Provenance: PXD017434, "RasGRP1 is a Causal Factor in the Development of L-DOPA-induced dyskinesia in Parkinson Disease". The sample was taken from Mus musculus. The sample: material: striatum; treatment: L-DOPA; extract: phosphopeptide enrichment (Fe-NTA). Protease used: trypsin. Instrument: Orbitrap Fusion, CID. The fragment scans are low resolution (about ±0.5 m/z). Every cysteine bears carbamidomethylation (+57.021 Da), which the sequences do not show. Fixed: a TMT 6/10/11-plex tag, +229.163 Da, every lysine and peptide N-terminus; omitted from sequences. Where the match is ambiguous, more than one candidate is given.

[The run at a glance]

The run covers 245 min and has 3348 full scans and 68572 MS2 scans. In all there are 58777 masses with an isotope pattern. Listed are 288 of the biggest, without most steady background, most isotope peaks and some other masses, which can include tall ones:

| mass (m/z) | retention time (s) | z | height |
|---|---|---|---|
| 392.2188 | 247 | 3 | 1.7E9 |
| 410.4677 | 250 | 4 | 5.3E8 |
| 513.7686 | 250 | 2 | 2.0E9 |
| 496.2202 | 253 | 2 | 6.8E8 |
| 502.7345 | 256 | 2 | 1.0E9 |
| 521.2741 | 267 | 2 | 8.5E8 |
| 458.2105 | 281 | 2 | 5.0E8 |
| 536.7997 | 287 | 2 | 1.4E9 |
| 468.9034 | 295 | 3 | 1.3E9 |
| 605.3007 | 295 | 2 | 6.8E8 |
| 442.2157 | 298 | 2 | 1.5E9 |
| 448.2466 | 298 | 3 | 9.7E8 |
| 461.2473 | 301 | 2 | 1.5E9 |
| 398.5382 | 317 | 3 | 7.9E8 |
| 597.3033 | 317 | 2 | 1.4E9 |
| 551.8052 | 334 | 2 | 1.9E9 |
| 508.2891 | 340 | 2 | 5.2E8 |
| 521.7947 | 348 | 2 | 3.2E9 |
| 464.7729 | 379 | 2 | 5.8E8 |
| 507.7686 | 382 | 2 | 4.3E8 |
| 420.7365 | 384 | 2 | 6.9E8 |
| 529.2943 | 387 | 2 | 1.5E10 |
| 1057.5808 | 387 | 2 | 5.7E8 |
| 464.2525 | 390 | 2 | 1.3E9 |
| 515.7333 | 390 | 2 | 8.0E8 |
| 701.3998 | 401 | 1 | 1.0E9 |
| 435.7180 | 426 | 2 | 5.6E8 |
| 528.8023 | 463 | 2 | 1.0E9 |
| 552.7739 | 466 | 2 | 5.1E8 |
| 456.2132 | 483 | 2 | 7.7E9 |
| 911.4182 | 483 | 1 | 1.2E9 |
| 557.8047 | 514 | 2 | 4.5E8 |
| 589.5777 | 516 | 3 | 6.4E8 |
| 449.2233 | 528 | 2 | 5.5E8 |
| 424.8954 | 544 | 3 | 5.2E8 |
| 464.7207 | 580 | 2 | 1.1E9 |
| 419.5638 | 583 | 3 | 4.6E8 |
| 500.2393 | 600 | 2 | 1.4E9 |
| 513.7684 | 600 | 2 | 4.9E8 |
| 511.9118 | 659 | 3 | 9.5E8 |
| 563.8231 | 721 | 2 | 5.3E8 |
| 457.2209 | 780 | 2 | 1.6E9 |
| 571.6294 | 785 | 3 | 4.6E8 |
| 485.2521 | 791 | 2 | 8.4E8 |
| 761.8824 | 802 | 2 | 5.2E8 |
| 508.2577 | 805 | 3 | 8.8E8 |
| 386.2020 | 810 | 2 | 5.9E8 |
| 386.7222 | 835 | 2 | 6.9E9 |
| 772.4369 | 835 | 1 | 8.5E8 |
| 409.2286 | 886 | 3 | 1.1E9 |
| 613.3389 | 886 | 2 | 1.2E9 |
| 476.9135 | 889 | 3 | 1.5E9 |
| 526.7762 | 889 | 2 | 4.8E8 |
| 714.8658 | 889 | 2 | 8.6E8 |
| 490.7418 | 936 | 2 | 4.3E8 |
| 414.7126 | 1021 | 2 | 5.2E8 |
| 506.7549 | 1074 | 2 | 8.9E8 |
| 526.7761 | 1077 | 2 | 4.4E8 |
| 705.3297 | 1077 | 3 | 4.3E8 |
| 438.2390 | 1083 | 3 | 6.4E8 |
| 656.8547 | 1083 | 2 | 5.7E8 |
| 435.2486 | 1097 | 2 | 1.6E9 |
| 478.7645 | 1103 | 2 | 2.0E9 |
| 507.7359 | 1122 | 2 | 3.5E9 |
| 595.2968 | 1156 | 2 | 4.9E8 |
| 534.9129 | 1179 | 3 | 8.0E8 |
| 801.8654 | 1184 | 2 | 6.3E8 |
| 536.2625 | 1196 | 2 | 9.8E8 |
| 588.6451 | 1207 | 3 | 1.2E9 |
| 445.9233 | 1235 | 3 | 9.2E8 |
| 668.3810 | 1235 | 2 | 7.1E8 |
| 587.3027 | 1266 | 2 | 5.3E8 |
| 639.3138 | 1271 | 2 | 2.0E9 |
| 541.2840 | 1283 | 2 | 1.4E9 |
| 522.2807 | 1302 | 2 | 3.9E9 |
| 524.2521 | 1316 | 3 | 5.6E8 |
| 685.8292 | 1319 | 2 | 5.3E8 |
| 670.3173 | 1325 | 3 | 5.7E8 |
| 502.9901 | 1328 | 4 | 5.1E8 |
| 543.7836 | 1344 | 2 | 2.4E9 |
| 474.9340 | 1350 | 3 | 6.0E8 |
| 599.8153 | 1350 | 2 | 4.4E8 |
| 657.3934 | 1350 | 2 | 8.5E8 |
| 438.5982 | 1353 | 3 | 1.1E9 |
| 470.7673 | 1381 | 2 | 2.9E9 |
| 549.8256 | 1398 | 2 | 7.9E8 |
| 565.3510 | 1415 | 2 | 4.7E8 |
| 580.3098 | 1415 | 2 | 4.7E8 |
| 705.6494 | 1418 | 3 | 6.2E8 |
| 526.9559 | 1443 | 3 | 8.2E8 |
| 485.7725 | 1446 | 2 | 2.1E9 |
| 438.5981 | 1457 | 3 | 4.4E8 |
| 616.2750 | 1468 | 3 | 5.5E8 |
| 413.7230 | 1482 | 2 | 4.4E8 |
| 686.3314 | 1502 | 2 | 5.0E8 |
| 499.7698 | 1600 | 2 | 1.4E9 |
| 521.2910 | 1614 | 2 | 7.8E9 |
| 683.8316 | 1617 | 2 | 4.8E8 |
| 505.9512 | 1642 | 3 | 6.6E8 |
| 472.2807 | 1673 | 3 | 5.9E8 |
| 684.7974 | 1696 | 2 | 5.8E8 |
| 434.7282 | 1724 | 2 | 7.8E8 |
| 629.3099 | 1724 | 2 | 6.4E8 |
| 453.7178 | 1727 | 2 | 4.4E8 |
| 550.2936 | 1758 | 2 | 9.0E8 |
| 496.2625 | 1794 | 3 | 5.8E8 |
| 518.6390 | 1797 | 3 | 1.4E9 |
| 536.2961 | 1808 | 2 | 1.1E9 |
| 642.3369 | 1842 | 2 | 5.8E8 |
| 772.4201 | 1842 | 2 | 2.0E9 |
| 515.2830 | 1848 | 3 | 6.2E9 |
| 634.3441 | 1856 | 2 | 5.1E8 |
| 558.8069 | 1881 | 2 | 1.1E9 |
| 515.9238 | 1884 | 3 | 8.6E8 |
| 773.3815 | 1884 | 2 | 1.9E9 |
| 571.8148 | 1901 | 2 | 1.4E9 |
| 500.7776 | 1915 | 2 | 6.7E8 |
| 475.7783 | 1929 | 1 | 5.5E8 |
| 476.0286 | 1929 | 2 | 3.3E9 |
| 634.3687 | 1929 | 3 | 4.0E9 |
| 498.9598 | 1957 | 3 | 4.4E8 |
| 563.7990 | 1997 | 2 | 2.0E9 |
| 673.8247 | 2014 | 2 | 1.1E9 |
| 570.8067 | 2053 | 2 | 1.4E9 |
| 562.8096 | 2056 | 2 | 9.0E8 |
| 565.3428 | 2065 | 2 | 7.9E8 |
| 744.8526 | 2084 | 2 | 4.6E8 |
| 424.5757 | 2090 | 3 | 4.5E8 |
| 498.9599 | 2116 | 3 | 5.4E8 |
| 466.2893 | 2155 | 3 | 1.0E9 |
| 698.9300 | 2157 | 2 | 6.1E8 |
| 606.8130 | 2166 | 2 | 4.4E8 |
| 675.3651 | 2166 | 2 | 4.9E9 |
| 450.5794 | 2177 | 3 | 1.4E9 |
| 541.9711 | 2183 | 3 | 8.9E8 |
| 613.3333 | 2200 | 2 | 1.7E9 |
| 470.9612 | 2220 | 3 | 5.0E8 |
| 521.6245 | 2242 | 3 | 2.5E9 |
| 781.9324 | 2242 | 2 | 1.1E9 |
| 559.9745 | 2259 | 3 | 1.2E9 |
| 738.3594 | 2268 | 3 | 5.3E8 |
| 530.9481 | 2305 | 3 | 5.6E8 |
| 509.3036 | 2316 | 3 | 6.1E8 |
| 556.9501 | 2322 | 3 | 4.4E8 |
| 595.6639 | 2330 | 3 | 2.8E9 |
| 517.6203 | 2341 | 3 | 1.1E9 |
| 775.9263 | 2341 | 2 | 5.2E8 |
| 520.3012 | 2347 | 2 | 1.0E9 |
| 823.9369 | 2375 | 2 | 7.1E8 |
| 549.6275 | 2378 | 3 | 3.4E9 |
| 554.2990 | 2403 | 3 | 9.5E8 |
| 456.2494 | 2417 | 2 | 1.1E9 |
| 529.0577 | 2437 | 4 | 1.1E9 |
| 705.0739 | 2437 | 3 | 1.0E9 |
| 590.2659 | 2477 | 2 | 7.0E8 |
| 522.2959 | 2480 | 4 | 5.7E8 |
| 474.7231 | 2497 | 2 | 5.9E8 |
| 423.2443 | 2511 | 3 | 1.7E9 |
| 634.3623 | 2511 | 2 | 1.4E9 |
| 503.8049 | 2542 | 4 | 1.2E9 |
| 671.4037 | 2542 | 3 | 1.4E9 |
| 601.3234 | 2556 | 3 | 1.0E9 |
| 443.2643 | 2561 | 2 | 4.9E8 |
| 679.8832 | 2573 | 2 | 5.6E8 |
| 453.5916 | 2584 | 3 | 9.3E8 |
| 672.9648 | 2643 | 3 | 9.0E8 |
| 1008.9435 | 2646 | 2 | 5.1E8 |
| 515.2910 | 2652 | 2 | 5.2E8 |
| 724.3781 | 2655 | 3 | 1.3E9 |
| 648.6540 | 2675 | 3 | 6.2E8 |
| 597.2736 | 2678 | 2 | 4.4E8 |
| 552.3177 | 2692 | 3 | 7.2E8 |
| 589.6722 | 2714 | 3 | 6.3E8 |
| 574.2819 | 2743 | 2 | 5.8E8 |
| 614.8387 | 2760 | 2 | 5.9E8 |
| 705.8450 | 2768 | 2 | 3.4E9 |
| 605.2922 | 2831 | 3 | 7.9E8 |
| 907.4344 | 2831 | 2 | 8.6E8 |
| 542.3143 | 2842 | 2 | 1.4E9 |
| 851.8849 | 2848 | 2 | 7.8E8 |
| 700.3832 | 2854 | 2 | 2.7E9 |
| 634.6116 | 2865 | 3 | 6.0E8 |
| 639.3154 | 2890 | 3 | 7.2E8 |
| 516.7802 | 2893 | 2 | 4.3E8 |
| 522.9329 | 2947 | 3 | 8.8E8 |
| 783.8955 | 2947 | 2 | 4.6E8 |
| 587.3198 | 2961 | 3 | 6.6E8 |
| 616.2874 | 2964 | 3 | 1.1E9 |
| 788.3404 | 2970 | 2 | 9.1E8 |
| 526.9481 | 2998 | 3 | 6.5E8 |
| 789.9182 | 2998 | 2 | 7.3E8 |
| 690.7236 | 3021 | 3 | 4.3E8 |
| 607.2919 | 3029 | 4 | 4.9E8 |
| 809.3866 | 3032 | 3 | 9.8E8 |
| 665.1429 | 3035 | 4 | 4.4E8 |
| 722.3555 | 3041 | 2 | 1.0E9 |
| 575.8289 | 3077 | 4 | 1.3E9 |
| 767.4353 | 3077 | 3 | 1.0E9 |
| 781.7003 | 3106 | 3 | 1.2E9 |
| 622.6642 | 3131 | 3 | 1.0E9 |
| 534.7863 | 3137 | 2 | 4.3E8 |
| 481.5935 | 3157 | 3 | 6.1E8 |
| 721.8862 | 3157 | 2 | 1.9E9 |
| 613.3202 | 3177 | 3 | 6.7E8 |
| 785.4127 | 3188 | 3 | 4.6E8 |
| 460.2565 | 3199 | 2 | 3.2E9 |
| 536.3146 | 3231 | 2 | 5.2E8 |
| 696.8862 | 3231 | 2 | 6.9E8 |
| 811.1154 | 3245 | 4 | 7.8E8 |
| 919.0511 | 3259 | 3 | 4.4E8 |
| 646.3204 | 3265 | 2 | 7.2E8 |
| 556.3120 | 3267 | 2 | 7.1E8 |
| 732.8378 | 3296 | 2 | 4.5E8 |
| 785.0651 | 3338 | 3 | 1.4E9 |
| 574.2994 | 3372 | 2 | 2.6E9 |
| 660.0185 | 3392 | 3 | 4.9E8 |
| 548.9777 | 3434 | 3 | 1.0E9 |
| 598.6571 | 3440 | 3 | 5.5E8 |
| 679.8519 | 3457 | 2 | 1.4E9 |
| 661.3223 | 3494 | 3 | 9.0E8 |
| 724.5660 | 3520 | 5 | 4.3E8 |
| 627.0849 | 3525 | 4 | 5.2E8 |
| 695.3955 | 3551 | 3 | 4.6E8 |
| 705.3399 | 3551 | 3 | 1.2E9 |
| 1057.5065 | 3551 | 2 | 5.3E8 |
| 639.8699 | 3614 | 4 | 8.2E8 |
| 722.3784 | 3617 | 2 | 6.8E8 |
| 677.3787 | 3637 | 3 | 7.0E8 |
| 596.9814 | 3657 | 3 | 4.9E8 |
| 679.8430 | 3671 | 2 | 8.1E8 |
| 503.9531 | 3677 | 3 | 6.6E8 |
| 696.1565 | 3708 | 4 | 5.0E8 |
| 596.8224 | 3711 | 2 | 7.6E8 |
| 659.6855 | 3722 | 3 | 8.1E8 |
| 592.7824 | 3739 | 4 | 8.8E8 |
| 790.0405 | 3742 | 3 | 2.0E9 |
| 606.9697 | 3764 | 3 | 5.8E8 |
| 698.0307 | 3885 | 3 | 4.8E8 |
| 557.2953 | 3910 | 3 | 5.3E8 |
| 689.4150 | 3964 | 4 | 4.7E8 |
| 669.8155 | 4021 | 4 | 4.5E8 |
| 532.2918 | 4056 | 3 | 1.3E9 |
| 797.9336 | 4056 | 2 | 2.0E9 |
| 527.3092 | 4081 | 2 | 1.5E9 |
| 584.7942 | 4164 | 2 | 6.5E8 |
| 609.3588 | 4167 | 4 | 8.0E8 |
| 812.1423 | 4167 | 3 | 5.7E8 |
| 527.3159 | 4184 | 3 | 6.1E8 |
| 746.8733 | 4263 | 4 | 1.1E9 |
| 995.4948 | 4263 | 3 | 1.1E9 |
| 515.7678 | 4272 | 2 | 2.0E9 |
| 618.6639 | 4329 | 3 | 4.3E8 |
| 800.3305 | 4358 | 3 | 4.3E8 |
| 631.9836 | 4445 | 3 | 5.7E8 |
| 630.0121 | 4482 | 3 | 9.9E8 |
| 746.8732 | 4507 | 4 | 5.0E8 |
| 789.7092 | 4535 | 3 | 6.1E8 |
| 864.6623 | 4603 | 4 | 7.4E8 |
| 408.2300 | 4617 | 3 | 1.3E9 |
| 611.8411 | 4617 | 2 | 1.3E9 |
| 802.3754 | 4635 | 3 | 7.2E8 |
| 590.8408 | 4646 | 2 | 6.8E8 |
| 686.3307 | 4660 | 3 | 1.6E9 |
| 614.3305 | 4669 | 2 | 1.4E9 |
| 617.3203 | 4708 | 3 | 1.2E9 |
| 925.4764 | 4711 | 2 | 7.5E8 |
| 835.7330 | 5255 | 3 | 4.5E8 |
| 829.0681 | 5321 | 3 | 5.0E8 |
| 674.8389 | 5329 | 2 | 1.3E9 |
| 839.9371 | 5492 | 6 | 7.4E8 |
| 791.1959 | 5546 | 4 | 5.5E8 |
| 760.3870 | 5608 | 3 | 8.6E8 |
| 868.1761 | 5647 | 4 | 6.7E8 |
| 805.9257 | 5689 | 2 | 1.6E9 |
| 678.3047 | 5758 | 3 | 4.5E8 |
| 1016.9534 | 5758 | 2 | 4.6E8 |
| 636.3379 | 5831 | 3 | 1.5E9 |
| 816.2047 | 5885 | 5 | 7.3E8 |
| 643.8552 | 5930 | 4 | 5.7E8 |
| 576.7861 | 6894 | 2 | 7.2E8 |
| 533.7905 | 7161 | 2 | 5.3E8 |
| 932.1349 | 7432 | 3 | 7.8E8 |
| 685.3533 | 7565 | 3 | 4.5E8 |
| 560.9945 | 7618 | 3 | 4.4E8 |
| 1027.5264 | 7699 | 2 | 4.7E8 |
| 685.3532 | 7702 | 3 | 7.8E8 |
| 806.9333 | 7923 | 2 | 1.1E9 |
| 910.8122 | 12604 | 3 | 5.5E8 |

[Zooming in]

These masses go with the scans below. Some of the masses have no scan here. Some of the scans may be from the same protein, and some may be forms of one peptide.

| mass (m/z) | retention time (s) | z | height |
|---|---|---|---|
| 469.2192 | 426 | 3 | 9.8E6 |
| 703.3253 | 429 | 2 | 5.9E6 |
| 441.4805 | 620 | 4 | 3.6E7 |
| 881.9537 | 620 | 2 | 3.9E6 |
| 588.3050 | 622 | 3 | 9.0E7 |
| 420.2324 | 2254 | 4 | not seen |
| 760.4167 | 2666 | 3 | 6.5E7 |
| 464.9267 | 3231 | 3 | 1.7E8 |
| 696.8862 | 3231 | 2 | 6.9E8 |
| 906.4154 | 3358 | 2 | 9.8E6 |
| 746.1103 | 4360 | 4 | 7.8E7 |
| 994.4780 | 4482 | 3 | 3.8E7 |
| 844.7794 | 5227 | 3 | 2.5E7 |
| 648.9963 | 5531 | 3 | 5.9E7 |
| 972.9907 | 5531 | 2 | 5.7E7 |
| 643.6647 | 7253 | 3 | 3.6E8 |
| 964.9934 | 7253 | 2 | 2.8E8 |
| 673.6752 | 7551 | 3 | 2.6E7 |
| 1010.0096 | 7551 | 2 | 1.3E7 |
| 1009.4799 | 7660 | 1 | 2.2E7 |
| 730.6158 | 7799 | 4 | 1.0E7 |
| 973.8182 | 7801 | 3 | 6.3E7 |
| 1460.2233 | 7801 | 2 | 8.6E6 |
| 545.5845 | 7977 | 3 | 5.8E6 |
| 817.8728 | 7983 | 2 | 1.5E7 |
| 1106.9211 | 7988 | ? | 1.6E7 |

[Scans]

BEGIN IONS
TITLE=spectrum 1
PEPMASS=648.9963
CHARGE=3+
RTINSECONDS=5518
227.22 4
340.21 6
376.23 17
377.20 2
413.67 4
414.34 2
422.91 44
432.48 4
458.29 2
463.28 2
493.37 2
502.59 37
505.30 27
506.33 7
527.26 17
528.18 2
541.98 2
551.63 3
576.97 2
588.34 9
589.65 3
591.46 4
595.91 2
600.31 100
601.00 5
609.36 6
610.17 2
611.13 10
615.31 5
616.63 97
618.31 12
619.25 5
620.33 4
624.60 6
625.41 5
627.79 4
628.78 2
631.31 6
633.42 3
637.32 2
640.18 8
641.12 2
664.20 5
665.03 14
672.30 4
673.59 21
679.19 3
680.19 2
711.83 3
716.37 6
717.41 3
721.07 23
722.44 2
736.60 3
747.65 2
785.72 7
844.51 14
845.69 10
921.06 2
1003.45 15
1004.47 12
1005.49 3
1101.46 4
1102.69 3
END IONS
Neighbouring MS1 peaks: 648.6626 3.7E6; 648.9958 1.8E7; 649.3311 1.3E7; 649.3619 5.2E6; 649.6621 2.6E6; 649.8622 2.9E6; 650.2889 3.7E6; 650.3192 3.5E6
Candidate: SSAIQM(+15.99)GT(+79.97)PELEK
P(correct): 99%
Ions assigned: 376.23 is y1+ | 377.20 is y1+ 13C | 422.91 is y5++ | 502.59 is b8-H3PO4++ | 505.30 is y2+ | 506.33 is y2+ 13C | 588.34 is b4+ | 616.63 is prec-H3PO4+++ | 618.31 is y3+ | 619.25 is y3+ 13C | 711.83 is b11-H2O++ | 716.37 is b5+ | 717.41 is b5+ 13C | 721.07 is b11++ | 722.44 is y11-H3PO4++ | 844.51 is y5+ | 1003.45 is b8-H3PO4+ | 1101.46 is b8+

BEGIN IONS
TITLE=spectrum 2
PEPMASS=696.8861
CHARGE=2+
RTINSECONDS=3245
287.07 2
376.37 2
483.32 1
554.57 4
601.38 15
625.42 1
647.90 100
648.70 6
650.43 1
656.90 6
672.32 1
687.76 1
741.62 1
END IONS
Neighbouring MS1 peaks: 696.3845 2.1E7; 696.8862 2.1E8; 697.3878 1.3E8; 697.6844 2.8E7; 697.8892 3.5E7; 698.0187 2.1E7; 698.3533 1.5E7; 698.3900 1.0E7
Candidate: GPVAAS(+79.97)PQK
P(correct): 99%
Ions assigned: 483.32 is b3+ | 601.38 is y3+ | 625.42 is b5+ | 647.90 is prec-H3PO4++

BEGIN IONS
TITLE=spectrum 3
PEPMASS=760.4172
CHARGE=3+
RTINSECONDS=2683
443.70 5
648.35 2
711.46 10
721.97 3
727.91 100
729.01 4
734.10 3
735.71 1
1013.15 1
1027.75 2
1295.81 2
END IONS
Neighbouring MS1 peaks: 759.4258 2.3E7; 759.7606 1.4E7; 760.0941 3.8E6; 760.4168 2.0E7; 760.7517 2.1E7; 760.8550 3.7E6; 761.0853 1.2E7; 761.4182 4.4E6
Candidate: DEKGPVAAS(+79.97)PQKER
P(correct): 60%
Ions assigned: 443.70 is y5++ | 648.35 is b9-H3PO4++ | 727.91 is prec-H3PO4+++ | 1295.81 is b9-H3PO4+

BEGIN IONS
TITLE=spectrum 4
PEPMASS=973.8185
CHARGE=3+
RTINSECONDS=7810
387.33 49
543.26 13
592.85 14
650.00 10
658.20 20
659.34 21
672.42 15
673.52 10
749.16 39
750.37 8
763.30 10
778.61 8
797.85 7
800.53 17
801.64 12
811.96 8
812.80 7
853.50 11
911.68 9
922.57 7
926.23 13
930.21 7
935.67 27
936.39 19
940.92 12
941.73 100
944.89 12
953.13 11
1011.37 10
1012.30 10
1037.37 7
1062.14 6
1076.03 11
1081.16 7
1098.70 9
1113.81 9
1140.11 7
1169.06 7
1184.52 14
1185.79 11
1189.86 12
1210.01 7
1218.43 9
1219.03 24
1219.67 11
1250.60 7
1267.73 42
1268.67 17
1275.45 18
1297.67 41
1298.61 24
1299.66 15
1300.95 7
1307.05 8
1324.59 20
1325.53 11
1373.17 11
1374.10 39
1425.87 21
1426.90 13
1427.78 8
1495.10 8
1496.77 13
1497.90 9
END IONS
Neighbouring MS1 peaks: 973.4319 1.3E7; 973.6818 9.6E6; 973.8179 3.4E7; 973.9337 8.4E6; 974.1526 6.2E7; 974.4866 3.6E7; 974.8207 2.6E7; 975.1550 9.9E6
Candidate: AQTQPDDQAIQAGST(+79.97)QGLQEGVLVR
P(correct): 60%
Other contenders: AQTQPDDQAIQAGS(+79.97)TQGLQEGVLVR (40%)
Ions assigned (first sequence): 387.33 is y3+ | 543.26 is y5+ | 658.20 is b4+ | 672.42 is y6+ | 749.16 is b12++ | 800.53 is y7+ | 811.96 is y15++ or b14-H2O++ | 853.50 is b6-NH3+ | 911.68 is b15++ | 1076.03 is b19-H3PO4++ | 1098.70 is y10+ | 1140.11 is b20-H3PO4++ | 1169.06 is b21-H3PO4++ | 1184.52 is b9+ | 1218.43 is b22-H3PO4++ | 1297.67 is b10+ | 1298.61 is b10+ 13C | 1324.59 is b24-H3PO4++ | 1373.17 is b24++ | 1425.87 is b11+ | 1426.90 is b11+ 13C | 1496.77 is b12+ | 1497.90 is b12+ 13C

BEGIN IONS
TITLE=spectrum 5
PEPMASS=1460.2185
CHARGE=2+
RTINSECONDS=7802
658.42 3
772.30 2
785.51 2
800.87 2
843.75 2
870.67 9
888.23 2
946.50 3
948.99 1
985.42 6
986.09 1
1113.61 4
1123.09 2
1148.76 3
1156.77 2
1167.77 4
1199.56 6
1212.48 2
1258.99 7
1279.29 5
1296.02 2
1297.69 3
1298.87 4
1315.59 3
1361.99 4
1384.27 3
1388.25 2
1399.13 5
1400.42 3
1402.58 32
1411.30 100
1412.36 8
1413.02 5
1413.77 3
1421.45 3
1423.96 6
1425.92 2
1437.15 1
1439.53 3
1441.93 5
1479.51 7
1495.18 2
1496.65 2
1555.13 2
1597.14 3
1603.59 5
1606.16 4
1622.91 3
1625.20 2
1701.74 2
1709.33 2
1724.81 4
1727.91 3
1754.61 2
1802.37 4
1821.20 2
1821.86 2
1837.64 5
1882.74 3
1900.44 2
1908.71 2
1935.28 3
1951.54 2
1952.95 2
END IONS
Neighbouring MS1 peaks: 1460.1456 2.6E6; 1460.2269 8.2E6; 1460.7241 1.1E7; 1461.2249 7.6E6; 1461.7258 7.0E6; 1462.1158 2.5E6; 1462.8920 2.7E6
Candidate: AQTQPDDQAIQAGS(+79.97)TQGLQEGVLVR
P(correct): 75%
Other contenders: AQTQPDDQAIQAGST(+79.97)QGLQEGVLVR (15%)
Ions assigned (first sequence): 658.42 is b4+ | 870.67 is b6+ | 985.42 is b7+ | 1113.61 is b8+ | 1167.77 is b9-NH3+ | 1199.56 is y11+ | 1297.69 is b10+ | 1411.30 is prec-H3PO4++ | 1496.65 is b12+ | 1821.86 is b15+

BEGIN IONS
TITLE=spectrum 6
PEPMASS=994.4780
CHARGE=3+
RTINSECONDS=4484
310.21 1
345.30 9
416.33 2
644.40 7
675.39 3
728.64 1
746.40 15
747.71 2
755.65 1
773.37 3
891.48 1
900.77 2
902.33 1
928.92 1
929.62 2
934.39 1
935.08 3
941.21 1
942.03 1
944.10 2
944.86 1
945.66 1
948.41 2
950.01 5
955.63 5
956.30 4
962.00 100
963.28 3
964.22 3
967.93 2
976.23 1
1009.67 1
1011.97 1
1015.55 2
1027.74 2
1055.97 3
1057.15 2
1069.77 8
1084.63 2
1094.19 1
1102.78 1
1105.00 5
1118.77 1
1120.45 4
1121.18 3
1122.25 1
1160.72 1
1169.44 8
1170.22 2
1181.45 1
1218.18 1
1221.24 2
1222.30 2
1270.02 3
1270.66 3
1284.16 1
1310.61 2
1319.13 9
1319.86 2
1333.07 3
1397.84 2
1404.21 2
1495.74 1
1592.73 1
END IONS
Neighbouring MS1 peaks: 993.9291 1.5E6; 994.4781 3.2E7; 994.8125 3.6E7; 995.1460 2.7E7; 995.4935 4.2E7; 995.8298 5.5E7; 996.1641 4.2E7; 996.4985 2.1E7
Candidate: SVTSAAPPSPATTHQHSLEEPS(+79.97)N(+0.98)GIR
P(correct): 80%
Ions assigned: 345.30 is y3+ | 416.33 is b2+ | 746.40 is b6+ | 900.77 is b16++ | 935.08 is b17-H2O++ | 962.00 is prec-H3PO4+++ | 1055.97 is b19-H2O++ | 1084.63 is y10-H3PO4+ | 1105.00 is y21-H3PO4++ | 1270.02 is b23-H3PO4++ | 1319.13 is b23++ | 1333.07 is y25++

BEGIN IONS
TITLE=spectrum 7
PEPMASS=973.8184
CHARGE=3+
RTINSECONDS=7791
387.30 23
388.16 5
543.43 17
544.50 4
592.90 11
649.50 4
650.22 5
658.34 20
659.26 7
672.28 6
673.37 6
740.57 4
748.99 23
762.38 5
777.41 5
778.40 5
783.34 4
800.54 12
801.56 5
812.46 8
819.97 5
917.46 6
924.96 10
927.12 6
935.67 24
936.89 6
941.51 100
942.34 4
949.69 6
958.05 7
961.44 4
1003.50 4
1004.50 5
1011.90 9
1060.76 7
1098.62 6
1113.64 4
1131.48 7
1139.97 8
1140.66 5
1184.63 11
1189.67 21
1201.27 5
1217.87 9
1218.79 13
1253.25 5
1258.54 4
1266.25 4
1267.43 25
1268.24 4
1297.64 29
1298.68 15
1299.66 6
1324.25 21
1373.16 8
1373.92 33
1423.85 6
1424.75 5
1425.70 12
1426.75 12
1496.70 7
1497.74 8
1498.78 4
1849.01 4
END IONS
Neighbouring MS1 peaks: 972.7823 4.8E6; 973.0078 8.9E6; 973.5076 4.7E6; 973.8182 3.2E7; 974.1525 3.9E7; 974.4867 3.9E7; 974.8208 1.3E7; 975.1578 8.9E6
Candidate: AQTQPDDQAIQAGST(+79.97)QGLQEGVLVR
P(correct): 55%
Other contenders: AQTQPDDQAIQAGS(+79.97)TQGLQEGVLVR (45%)
Ions assigned (first sequence): 387.30 is y3+ | 388.16 is y3+ 13C | 543.43 is y5+ | 544.50 is y5+ 13C | 592.90 is b9++ | 658.34 is b4+ | 659.26 is b4+ 13C | 672.28 is y6+ | 748.99 is b12++ | 777.41 is b13++ | 800.54 is y7+ | 801.56 is y7+ 13C | 941.51 is prec-H3PO4+++ | 1011.90 is b18-H3PO4++ | 1060.76 is b18++ | 1098.62 is y10+ | 1113.64 is b8+ | 1131.48 is y21++ | 1184.63 is b9+ | 1217.87 is b21++ | 1267.43 is b22++ | 1297.64 is b10+ | 1298.68 is b10+ 13C | 1373.16 is b24++ | 1423.85 is y13+ | 1424.75 is y13+ 13C | 1425.70 is b11+ | 1426.75 is b11+ 13C | 1496.70 is b12+ | 1497.74 is b12+ 13C

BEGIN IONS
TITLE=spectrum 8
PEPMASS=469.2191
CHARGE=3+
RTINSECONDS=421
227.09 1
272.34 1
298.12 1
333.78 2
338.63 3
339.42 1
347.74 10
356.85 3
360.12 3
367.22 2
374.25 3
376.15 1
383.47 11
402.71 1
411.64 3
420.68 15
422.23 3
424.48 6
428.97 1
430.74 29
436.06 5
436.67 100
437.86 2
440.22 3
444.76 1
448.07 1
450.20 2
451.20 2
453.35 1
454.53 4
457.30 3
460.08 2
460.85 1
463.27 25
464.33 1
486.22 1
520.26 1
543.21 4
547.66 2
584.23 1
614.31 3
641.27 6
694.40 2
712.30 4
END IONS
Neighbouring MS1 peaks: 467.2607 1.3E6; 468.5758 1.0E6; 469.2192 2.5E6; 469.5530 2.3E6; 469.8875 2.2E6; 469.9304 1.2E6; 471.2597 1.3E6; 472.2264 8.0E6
Candidate: HTPEAGGS(+79.97)GQR
P(correct): 99%
Ions assigned: 347.74 is b4++ or y7-H2O++ | 356.85 is y7++ | 360.12 is y3+ | 367.22 is b1+ | 383.47 is b5++ | 411.64 is b6++ | 420.68 is y9-H3PO4++ | 436.67 is prec-H3PO4+++ | 463.27 is prec-H2O+++ | 614.31 is y7-H3PO4+ | 641.27 is y6+ | 712.30 is y7+

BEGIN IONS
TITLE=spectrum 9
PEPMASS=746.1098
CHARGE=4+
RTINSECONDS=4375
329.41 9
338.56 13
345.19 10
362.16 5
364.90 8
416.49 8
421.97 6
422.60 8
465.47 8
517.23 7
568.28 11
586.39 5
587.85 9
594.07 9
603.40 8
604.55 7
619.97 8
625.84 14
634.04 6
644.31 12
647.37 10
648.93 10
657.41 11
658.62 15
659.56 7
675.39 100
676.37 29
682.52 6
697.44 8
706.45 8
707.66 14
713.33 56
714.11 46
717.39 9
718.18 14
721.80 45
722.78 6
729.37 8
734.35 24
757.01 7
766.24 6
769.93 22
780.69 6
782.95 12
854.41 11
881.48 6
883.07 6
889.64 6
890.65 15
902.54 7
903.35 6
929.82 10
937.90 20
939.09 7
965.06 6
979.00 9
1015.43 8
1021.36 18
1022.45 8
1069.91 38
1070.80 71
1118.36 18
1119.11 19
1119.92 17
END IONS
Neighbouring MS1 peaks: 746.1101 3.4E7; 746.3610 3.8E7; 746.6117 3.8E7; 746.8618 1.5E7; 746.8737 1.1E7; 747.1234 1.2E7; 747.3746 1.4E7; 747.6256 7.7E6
Candidate: unidentified

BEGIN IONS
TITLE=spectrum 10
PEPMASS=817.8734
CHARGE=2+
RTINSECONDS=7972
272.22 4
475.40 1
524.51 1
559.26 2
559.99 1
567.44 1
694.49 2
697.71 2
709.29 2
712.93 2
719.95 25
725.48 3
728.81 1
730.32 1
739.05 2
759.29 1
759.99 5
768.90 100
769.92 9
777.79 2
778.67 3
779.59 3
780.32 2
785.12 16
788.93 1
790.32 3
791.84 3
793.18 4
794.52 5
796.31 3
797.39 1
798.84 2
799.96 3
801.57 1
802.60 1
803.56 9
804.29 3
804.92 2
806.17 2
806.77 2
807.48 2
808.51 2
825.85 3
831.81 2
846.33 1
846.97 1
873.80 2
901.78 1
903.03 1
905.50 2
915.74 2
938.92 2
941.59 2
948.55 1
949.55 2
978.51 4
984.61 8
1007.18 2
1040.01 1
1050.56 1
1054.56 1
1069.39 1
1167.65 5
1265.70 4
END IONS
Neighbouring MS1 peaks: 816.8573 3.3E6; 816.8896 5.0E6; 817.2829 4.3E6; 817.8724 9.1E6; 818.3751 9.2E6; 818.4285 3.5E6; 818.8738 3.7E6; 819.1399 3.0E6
Candidate: AS(+79.97)LLESSAAGS(+79.97)PR
P(correct): 60%
Other contenders: AS(+79.97)LLES(+79.97)SAAGSPR (25%); AS(+79.97)LLESS(+79.97)AAGSPR (5%)
Ions assigned (first sequence): 272.22 is y2+ | 768.90 is prec-H3PO4++ | 794.52 is y8-H2O+ | 1167.65 is y11+ | 1265.70 is b11-H3PO4+

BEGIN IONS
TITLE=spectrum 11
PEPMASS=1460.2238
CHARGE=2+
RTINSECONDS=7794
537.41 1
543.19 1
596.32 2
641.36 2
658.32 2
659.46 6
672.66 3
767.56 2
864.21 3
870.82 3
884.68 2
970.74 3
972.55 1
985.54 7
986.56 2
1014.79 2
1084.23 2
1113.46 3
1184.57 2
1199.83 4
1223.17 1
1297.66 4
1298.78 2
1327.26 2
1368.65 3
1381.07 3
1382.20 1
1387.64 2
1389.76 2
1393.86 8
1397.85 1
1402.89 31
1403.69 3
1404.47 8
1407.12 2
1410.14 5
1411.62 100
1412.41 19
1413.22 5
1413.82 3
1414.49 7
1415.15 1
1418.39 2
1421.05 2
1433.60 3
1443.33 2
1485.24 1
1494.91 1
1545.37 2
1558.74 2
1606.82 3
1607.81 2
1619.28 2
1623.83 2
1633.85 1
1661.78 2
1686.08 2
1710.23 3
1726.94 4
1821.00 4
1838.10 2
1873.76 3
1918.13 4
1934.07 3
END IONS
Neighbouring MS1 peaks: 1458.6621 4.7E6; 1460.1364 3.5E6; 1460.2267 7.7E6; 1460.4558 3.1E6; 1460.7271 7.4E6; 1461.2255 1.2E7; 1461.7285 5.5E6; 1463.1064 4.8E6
Candidate: AQTQPDDQAIQAGS(+79.97)TQGLQEGVLVR
P(correct): 70%
Other contenders: AQTQPDDQAIQAGST(+79.97)QGLQEGVLVR (15%)
Ions assigned (first sequence): 658.32 is b4+ | 672.66 is y6+ | 970.74 is y9+ | 985.54 is b7+ | 986.56 is b7+ 13C | 1113.46 is b8+ | 1199.83 is y11+ | 1297.66 is b10+ | 1298.78 is b10+ 13C | 1411.62 is prec-H3PO4++ | 1918.13 is y18-NH3+

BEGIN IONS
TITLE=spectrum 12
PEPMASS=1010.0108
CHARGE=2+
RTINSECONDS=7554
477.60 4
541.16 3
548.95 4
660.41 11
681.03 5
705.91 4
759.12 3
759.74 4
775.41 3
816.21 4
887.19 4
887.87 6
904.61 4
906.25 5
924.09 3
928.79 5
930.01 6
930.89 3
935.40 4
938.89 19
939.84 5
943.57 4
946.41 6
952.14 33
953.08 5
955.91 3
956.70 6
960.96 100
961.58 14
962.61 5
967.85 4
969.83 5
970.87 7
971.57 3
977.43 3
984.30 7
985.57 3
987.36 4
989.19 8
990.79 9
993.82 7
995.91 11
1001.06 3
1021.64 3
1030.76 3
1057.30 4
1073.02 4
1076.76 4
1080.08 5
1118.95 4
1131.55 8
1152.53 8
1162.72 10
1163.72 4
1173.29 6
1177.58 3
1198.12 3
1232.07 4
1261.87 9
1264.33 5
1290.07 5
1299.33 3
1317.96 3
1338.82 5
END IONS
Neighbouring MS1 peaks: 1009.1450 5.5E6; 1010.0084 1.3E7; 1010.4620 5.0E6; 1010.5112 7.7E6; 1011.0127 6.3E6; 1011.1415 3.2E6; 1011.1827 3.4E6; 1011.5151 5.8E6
Candidate: METS(+79.97)VSEIQVETK
P(correct): 65%
Other contenders: MET(+79.97)SVSEIQVETK (25%)
Ions assigned (first sequence): 660.41 is b4-H3PO4+ | 960.96 is prec-H3PO4++ | 1162.72 is y8+ | 1163.72 is y8+ 13C | 1261.87 is y9+

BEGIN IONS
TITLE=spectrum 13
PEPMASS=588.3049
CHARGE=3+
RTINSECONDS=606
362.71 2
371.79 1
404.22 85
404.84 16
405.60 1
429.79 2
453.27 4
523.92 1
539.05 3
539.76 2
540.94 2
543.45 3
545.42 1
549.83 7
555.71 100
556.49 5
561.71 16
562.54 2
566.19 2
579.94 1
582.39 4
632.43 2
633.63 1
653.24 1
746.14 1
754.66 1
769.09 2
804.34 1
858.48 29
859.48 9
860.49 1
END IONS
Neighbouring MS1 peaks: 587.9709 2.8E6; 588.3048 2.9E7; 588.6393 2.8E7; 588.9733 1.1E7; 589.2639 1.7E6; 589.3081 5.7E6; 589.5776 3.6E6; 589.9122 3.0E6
Candidate: KHT(+79.97)PEAGGSGQR
P(correct): 99%
Ions assigned: 404.22 is b3-H3PO4++ | 543.45 is y6-H2O+ | 555.71 is prec-H3PO4+++ | 632.43 is y7+ | 858.48 is y9+ | 859.48 is y9+ 13C

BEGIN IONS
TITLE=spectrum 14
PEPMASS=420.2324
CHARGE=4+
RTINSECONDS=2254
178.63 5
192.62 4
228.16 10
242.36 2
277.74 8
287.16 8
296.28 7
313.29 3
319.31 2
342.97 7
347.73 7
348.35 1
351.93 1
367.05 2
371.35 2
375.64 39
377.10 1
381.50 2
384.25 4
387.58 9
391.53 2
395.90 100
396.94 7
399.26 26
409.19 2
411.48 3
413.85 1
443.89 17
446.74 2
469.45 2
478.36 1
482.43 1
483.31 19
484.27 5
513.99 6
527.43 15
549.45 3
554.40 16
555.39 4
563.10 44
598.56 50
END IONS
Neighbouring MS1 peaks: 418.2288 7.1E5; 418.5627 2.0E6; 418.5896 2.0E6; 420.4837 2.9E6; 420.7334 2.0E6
Candidate: GPVAAS(+79.97)PQKER
P(correct): 99%
Ions assigned: 313.29 is b5++ | 347.73 is b6-H3PO4++ | 375.64 is y7+++ | 384.25 is b2+ | 387.58 is b6-H2O++ | 395.90 is prec-H3PO4++++ | 399.26 is y8+++ | 443.89 is y5++ | 483.31 is b3+ | 484.27 is b3+ 13C | 513.99 is y7-H3PO4++ | 527.43 is y6++ | 549.45 is y8-H3PO4++ | 554.40 is b4+ | 555.39 is b4+ 13C | 563.10 is y7++ | 598.56 is y8++

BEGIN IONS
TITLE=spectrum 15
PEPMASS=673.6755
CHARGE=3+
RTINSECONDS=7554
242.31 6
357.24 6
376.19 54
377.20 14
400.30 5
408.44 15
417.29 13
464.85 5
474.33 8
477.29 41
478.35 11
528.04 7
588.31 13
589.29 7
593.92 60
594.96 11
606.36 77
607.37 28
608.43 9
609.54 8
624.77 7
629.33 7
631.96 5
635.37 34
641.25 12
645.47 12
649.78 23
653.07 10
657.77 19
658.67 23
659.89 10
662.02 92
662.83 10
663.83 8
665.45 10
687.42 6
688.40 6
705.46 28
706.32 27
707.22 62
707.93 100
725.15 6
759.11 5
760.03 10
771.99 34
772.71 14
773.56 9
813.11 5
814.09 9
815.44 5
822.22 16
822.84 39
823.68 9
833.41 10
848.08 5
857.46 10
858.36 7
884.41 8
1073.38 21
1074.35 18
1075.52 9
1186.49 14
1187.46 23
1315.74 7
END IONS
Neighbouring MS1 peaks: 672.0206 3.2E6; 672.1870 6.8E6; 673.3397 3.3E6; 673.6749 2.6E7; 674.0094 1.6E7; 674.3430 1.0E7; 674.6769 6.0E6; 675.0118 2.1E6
Candidate: METS(+79.97)VSEIQVETK
P(correct): 50%
Other contenders: MET(+79.97)SVSEIQVETK (35%); METSVS(+79.97)EIQVETK (15%)
Ions assigned (first sequence): 376.19 is y1+ | 377.20 is y1+ 13C | 417.29 is y5++ | 464.85 is y6-H2O++ | 477.29 is y2+ | 478.35 is y2+ 13C | 588.31 is y3-H2O+ | 593.92 is b8++ | 606.36 is y3+ | 607.37 is y3+ 13C | 641.25 is prec-H3PO4+++ | 657.77 is b9++ | 687.42 is y4-H2O+ | 688.40 is y4-NH3+ | 705.46 is y4+ | 707.22 is b10++ | 771.99 is b11++ | 815.44 is y5-H2O+ | 822.84 is b12++ | 833.41 is y5+ | 857.46 is b5+ | 858.36 is b5+ 13C | 1073.38 is b7+ | 1186.49 is b8+ | 1315.74 is b10-H3PO4+

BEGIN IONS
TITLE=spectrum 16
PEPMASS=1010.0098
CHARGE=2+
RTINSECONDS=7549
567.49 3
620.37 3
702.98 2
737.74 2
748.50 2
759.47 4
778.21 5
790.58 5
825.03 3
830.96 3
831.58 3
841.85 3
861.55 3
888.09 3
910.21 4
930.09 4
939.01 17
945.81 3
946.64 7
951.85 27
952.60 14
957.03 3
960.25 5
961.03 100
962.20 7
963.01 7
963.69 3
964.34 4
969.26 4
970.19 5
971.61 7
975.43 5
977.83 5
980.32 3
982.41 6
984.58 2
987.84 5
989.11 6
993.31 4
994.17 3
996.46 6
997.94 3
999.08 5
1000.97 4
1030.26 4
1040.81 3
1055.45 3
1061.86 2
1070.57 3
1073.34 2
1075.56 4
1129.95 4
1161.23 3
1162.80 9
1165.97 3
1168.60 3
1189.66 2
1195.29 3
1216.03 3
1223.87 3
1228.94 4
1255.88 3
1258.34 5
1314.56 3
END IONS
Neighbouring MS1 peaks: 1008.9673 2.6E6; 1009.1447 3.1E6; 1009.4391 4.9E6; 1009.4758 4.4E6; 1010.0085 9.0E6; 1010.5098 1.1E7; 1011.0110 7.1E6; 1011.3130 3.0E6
Candidate: METS(+79.97)VSEIQVETK
P(correct): 55%
Other contenders: MET(+79.97)SVSEIQVETK (35%)
Ions assigned (first sequence): 759.47 is b5-H3PO4+ | 946.64 is y6+ | 961.03 is prec-H3PO4++ | 975.43 is b7-H3PO4+ | 1055.45 is b7-H2O+ | 1162.80 is y8+ | 1168.60 is b8-H2O+ | 1314.56 is b9+

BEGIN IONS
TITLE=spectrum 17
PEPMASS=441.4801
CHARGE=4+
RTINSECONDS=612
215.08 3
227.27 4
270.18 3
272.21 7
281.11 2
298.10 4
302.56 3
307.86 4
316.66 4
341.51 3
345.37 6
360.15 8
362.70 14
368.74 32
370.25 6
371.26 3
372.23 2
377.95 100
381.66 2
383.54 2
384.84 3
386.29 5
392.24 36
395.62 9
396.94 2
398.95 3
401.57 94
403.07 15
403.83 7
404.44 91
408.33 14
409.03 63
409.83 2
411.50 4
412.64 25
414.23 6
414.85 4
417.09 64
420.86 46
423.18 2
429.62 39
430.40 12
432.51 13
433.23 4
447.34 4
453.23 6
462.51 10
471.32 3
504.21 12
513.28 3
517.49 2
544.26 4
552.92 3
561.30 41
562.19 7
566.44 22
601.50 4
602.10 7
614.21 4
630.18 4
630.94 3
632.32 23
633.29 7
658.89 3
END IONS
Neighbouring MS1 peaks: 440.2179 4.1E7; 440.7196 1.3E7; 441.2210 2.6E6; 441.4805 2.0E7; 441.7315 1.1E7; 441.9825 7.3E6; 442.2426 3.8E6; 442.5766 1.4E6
Candidate: KHT(+79.97)PEAGGSGQR
P(correct): 99%
Ions assigned: 360.15 is y3+ | 362.70 is b2++ | 401.57 is b6+++ | 404.44 is b3-H3PO4++ | 417.09 is prec-H3PO4++++ | 420.86 is b7+++ or y9-H2O++ | 429.62 is y9++ | 447.34 is y4+ | 504.21 is y5+ | 552.92 is b6-H3PO4++ | 561.30 is y6+ | 562.19 is y6+ 13C | 566.44 is b5++ | 632.32 is y7+ | 633.29 is y7+ 13C

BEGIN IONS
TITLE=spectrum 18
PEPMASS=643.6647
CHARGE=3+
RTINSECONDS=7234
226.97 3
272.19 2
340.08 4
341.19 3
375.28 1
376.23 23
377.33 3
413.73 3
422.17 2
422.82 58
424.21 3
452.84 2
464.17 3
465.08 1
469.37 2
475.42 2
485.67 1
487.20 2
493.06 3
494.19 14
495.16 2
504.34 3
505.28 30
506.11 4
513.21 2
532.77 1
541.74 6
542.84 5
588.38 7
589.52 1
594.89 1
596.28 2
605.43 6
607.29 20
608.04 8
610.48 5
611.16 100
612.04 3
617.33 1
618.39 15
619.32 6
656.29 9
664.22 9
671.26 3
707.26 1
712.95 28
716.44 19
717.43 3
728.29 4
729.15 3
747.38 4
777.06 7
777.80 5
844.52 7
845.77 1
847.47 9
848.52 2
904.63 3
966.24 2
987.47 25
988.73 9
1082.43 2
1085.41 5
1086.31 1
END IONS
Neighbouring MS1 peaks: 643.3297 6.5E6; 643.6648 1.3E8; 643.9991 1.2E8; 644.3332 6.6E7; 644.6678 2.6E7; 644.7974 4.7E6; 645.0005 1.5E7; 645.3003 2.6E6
Relative to scan 1, this peptide measures about 15.99 Da lighter. Recurring here: that scan's b4+, b5+, y2+, y3+, y5+ and y5++. Moved by the same mass, divided by the ion's charge: scan 1's b8+ to 1085.41, b11++ to 712.95.
Candidate: SSAIQMGT(+79.97)PELEK
P(correct): 99%
Ions assigned: 376.23 is y1+ or a2+ | 422.82 is y5++ | 424.21 is b6++ | 464.17 is y6-H3PO4++ | 475.42 is b3+ | 494.19 is b8-H3PO4++ | 505.28 is y2+ | 506.11 is y2+ 13C | 541.74 is y7++ | 588.38 is b4+ | 589.52 is b4+ 13C | 607.29 is y8++ or b10-H3PO4++ | 611.16 is prec-H3PO4+++ | 618.39 is y3+ | 619.32 is y3+ 13C | 656.29 is b10++ | 664.22 is b11-H3PO4++ | 671.26 is y9++ | 712.95 is b11++ | 716.44 is b5+ | 717.43 is b5+ 13C | 747.38 is y4+ | 844.52 is y5+ | 847.47 is b6+ | 848.52 is b6+ 13C | 987.47 is b8-H3PO4+ | 1082.43 is y7+ | 1085.41 is b8+ | 1086.31 is b8+ 13C

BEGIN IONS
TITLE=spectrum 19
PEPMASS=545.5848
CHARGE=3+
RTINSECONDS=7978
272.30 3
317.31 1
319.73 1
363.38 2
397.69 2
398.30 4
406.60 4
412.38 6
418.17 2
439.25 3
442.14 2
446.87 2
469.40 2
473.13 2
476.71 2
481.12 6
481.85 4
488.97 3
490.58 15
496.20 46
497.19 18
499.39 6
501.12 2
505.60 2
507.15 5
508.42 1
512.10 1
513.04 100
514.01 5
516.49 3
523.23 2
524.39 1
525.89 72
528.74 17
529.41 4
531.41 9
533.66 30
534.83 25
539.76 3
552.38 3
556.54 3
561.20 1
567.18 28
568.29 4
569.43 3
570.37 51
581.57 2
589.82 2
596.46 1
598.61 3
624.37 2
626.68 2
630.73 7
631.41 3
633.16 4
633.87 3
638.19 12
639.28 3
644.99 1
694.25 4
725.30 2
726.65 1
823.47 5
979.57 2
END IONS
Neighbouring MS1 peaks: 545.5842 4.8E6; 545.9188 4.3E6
Candidate: AS(+79.97)LLESSAAGS(+79.97)PR
P(correct): 90%
Other contenders: ASLLES(+79.97)SAAGS(+79.97)PR (5%)
Ions assigned (first sequence): 439.25 is y3+ | 490.58 is b7-H2O++ or b7-NH3++ | 496.20 is y4+ | 497.19 is y4+ 13C | 499.39 is b7++ | 513.04 is prec-H3PO4+++ | 525.89 is b8-H2O++ | 567.18 is y5+ | 568.29 is y5+ 13C | 570.37 is b9++ | 638.19 is y6+ | 639.28 is y6+ 13C | 694.25 is b4+ | 823.47 is b5+

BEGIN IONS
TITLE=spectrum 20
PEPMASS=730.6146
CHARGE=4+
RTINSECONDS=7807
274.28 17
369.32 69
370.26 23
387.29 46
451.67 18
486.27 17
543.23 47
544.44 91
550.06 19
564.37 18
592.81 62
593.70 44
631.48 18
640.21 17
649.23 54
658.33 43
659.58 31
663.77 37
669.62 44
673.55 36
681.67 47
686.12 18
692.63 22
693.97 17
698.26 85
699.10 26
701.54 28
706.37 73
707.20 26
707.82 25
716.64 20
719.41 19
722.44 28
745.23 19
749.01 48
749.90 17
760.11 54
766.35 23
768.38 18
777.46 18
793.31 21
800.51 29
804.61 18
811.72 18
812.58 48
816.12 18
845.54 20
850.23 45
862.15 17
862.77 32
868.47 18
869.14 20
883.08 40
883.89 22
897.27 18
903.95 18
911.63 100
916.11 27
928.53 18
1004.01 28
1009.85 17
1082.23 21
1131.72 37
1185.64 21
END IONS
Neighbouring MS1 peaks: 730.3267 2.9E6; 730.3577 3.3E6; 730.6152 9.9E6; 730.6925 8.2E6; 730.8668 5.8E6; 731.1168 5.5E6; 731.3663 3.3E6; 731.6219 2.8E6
Candidate: AQTQPDDQAIQAGS(+79.97)TQGLQEGVLVR
P(correct): 75%
Other contenders: AQTQPDDQAIQAGST(+79.97)QGLQEGVLVR (20%)
Ions assigned (first sequence): 274.28 is y2+ | 369.32 is y3-H2O+ | 370.26 is y3-H2O+ 13C | 387.29 is y3+ | 486.27 is y4+ | 543.23 is y5+ | 550.06 is y10++ | 658.33 is b4+ | 706.37 is prec-H3PO4++++ | 749.01 is b12++ | 768.38 is b13-H2O++ | 777.46 is b13++ | 800.51 is y7+ | 811.72 is y15++ or b14-H3PO4++ | 862.77 is b15-H3PO4++ | 868.47 is y16++ | 903.95 is y17++ | 911.63 is b15++ | 1004.01 is b17++ | 1131.72 is y21++

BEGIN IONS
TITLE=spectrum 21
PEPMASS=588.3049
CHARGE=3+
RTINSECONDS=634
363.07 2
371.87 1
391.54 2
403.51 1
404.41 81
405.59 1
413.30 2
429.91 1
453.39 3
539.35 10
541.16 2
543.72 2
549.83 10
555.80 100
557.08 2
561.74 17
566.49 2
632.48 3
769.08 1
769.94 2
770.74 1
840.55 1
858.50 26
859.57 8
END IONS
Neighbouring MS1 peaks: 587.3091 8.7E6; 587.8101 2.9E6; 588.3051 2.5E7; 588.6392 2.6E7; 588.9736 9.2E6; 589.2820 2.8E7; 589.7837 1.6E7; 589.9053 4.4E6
Candidate: KHT(+79.97)PEAGGSGQR
P(correct): 90%
Ions assigned: 404.41 is b3-H3PO4++ | 555.80 is prec-H3PO4+++ | 632.48 is y7+ | 858.50 is y9+ | 859.57 is y9+ 13C

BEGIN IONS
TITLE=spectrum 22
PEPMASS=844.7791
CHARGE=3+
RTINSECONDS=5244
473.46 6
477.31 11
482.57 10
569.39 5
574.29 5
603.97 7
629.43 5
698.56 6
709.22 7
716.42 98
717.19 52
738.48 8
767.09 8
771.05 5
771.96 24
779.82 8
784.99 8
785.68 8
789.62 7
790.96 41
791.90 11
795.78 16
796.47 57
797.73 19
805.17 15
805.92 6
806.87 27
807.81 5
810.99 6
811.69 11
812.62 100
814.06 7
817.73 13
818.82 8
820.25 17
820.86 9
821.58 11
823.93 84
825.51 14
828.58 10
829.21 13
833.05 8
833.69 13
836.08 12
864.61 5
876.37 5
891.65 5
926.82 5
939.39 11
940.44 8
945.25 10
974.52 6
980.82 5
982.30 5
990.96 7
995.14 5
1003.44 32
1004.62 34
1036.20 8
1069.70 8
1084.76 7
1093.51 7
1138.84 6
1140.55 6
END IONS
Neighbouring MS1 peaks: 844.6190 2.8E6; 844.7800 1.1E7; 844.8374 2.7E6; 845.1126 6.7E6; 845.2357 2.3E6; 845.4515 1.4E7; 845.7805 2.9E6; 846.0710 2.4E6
Candidate: SS(+79.97)AIQM(+15.99)GTPELEKETK
P(correct): 45%
Other contenders: S(+79.97)SAIQM(+15.99)GTPELEKETK (40%)
Ions assigned (first sequence): 477.31 is y2+ | 482.57 is y4++ | 716.42 is y8++ | 767.09 is y9++ | 795.78 is y10++ | 796.47 is b5+ | 812.62 is prec-H3PO4+++ | 1003.44 is b8-H3PO4+

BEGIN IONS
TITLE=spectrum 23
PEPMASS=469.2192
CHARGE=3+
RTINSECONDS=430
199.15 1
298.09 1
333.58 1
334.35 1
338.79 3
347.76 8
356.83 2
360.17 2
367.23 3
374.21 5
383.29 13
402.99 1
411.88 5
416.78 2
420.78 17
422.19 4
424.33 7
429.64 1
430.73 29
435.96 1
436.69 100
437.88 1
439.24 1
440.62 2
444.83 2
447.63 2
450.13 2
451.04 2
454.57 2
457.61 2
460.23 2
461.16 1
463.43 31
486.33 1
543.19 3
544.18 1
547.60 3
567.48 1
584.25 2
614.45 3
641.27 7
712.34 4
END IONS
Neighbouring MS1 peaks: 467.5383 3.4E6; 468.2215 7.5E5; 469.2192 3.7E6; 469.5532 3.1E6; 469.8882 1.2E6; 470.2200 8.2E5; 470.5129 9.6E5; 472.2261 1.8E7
The same precursor as scan 8 and at about the same time. Recurring here: scan 8's b1+, b5++, b6++, y3+, y6+, y7+ and y7++.
Candidate: HTPEAGGS(+79.97)GQR
P(correct): 99%
Ions assigned: 347.76 is b4++ or y7-H2O++ | 356.83 is y7++ | 360.17 is y3+ | 367.23 is b1+ | 383.29 is b5++ | 411.88 is b6++ | 420.78 is y9-H3PO4++ | 436.69 is prec-H3PO4+++ | 463.43 is prec-H2O+++ | 614.45 is y7-H3PO4+ | 641.27 is y6+ | 712.34 is y7+

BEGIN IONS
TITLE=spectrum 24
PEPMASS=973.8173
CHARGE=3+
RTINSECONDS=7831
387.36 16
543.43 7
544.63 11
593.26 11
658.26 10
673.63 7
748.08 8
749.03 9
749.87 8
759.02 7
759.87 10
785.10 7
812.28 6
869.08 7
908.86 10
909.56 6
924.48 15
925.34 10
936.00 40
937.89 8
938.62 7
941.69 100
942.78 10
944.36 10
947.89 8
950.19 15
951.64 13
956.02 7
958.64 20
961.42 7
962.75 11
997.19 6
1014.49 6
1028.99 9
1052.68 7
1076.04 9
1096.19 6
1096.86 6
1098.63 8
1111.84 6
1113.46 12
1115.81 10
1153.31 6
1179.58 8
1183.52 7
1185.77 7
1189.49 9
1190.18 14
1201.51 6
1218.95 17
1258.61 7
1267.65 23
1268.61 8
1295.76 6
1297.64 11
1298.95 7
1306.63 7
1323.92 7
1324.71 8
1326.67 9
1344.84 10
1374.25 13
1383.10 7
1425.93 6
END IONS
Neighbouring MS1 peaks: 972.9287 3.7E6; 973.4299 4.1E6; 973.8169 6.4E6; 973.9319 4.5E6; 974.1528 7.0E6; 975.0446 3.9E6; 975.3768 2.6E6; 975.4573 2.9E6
Candidate: AQTQPDDQAIQAGST(+79.97)QGLQEGVLVR
P(correct): 45%
Other contenders: AQTQPDDQAIQAGS(+79.97)TQGLQEGVLVR (45%)
Ions assigned (first sequence): 387.36 is y3+ | 543.43 is y5+ | 658.26 is b4+ | 748.08 is y14++ | 749.03 is b12++ | 1098.63 is y10+ | 1113.46 is b8+ | 1189.49 is b20++ | 1297.64 is b10+

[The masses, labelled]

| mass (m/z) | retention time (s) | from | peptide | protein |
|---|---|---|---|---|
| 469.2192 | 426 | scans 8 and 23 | HTPEAGGS(+79.97)GQR | Akap5 |
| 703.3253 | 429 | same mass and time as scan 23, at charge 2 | HTPEAGGS(+79.97)GQR | Akap5 |
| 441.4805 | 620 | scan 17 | KHT(+79.97)PEAGGSGQR | Akap5 |
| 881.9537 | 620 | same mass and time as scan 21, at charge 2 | KHT(+79.97)PEAGGSGQR | Akap5 |
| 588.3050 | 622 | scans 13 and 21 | KHT(+79.97)PEAGGSGQR | Akap5 |
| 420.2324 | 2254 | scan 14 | GPVAAS(+79.97)PQKER | Akap5 |
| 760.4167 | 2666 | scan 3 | DEKGPVAAS(+79.97)PQKER (uncertain) | Akap5, if the peptide is right |
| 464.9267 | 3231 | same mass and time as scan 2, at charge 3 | GPVAAS(+79.97)PQK | Akap5 |
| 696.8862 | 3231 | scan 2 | GPVAAS(+79.97)PQK | Akap5 |
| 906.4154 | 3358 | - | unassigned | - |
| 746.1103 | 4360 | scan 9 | unassigned | - |
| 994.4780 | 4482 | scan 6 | SVTSAAPPSPATTHQHSLEEPS(+79.97)N(+0.98)GIR (uncertain) | Akap5, if the peptide is right |
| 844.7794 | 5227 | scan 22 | SS(+79.97)AIQM(+15.99)GTPELEKETK (site uncertain) | Akap5 |
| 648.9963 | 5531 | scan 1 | SSAIQM(+15.99)GT(+79.97)PELEK | Akap5 |
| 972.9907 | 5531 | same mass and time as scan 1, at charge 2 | SSAIQM(+15.99)GT(+79.97)PELEK | Akap5 |
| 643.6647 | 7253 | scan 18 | SSAIQMGT(+79.97)PELEK | Akap5 |
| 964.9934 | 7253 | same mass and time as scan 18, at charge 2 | SSAIQMGT(+79.97)PELEK | Akap5 |
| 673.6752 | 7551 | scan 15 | METS(+79.97)VSEIQVETK (site uncertain) | Akap5 |
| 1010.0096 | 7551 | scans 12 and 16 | METS(+79.97)VSEIQVETK (site uncertain) | Akap5 |
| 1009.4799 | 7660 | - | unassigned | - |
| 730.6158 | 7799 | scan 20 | AQTQPDDQAIQAGS(+79.97)TQGLQEGVLVR (site uncertain) | Akap5 |
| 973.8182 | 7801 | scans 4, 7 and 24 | AQTQPDDQAIQAGST(+79.97)QGLQEGVLVR (site uncertain) | Akap5 |
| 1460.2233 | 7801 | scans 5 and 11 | AQTQPDDQAIQAGS(+79.97)TQGLQEGVLVR (site uncertain) | Akap5 |
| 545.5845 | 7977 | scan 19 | AS(+79.97)LLESSAAGS(+79.97)PR (site uncertain) | Akap5 |
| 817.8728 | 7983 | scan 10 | AS(+79.97)LLESSAAGS(+79.97)PR (site uncertain) | Akap5 |
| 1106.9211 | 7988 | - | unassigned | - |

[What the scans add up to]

- Scans 1, 2, 4, 5, 7, 8, 10, 11, 12, 13, 14, 15, 16, 17, 18, 19, 20, 21, 22, 23 and 24: 9 peptides of A-kinase anchor protein 5 (Akap5, D3YVF0). These scans cover residues 1-13, 17-27, 60-71, 158-182, 213-228 and 241-253 of its 745 residues. Scans 3 and 6 may belong here too.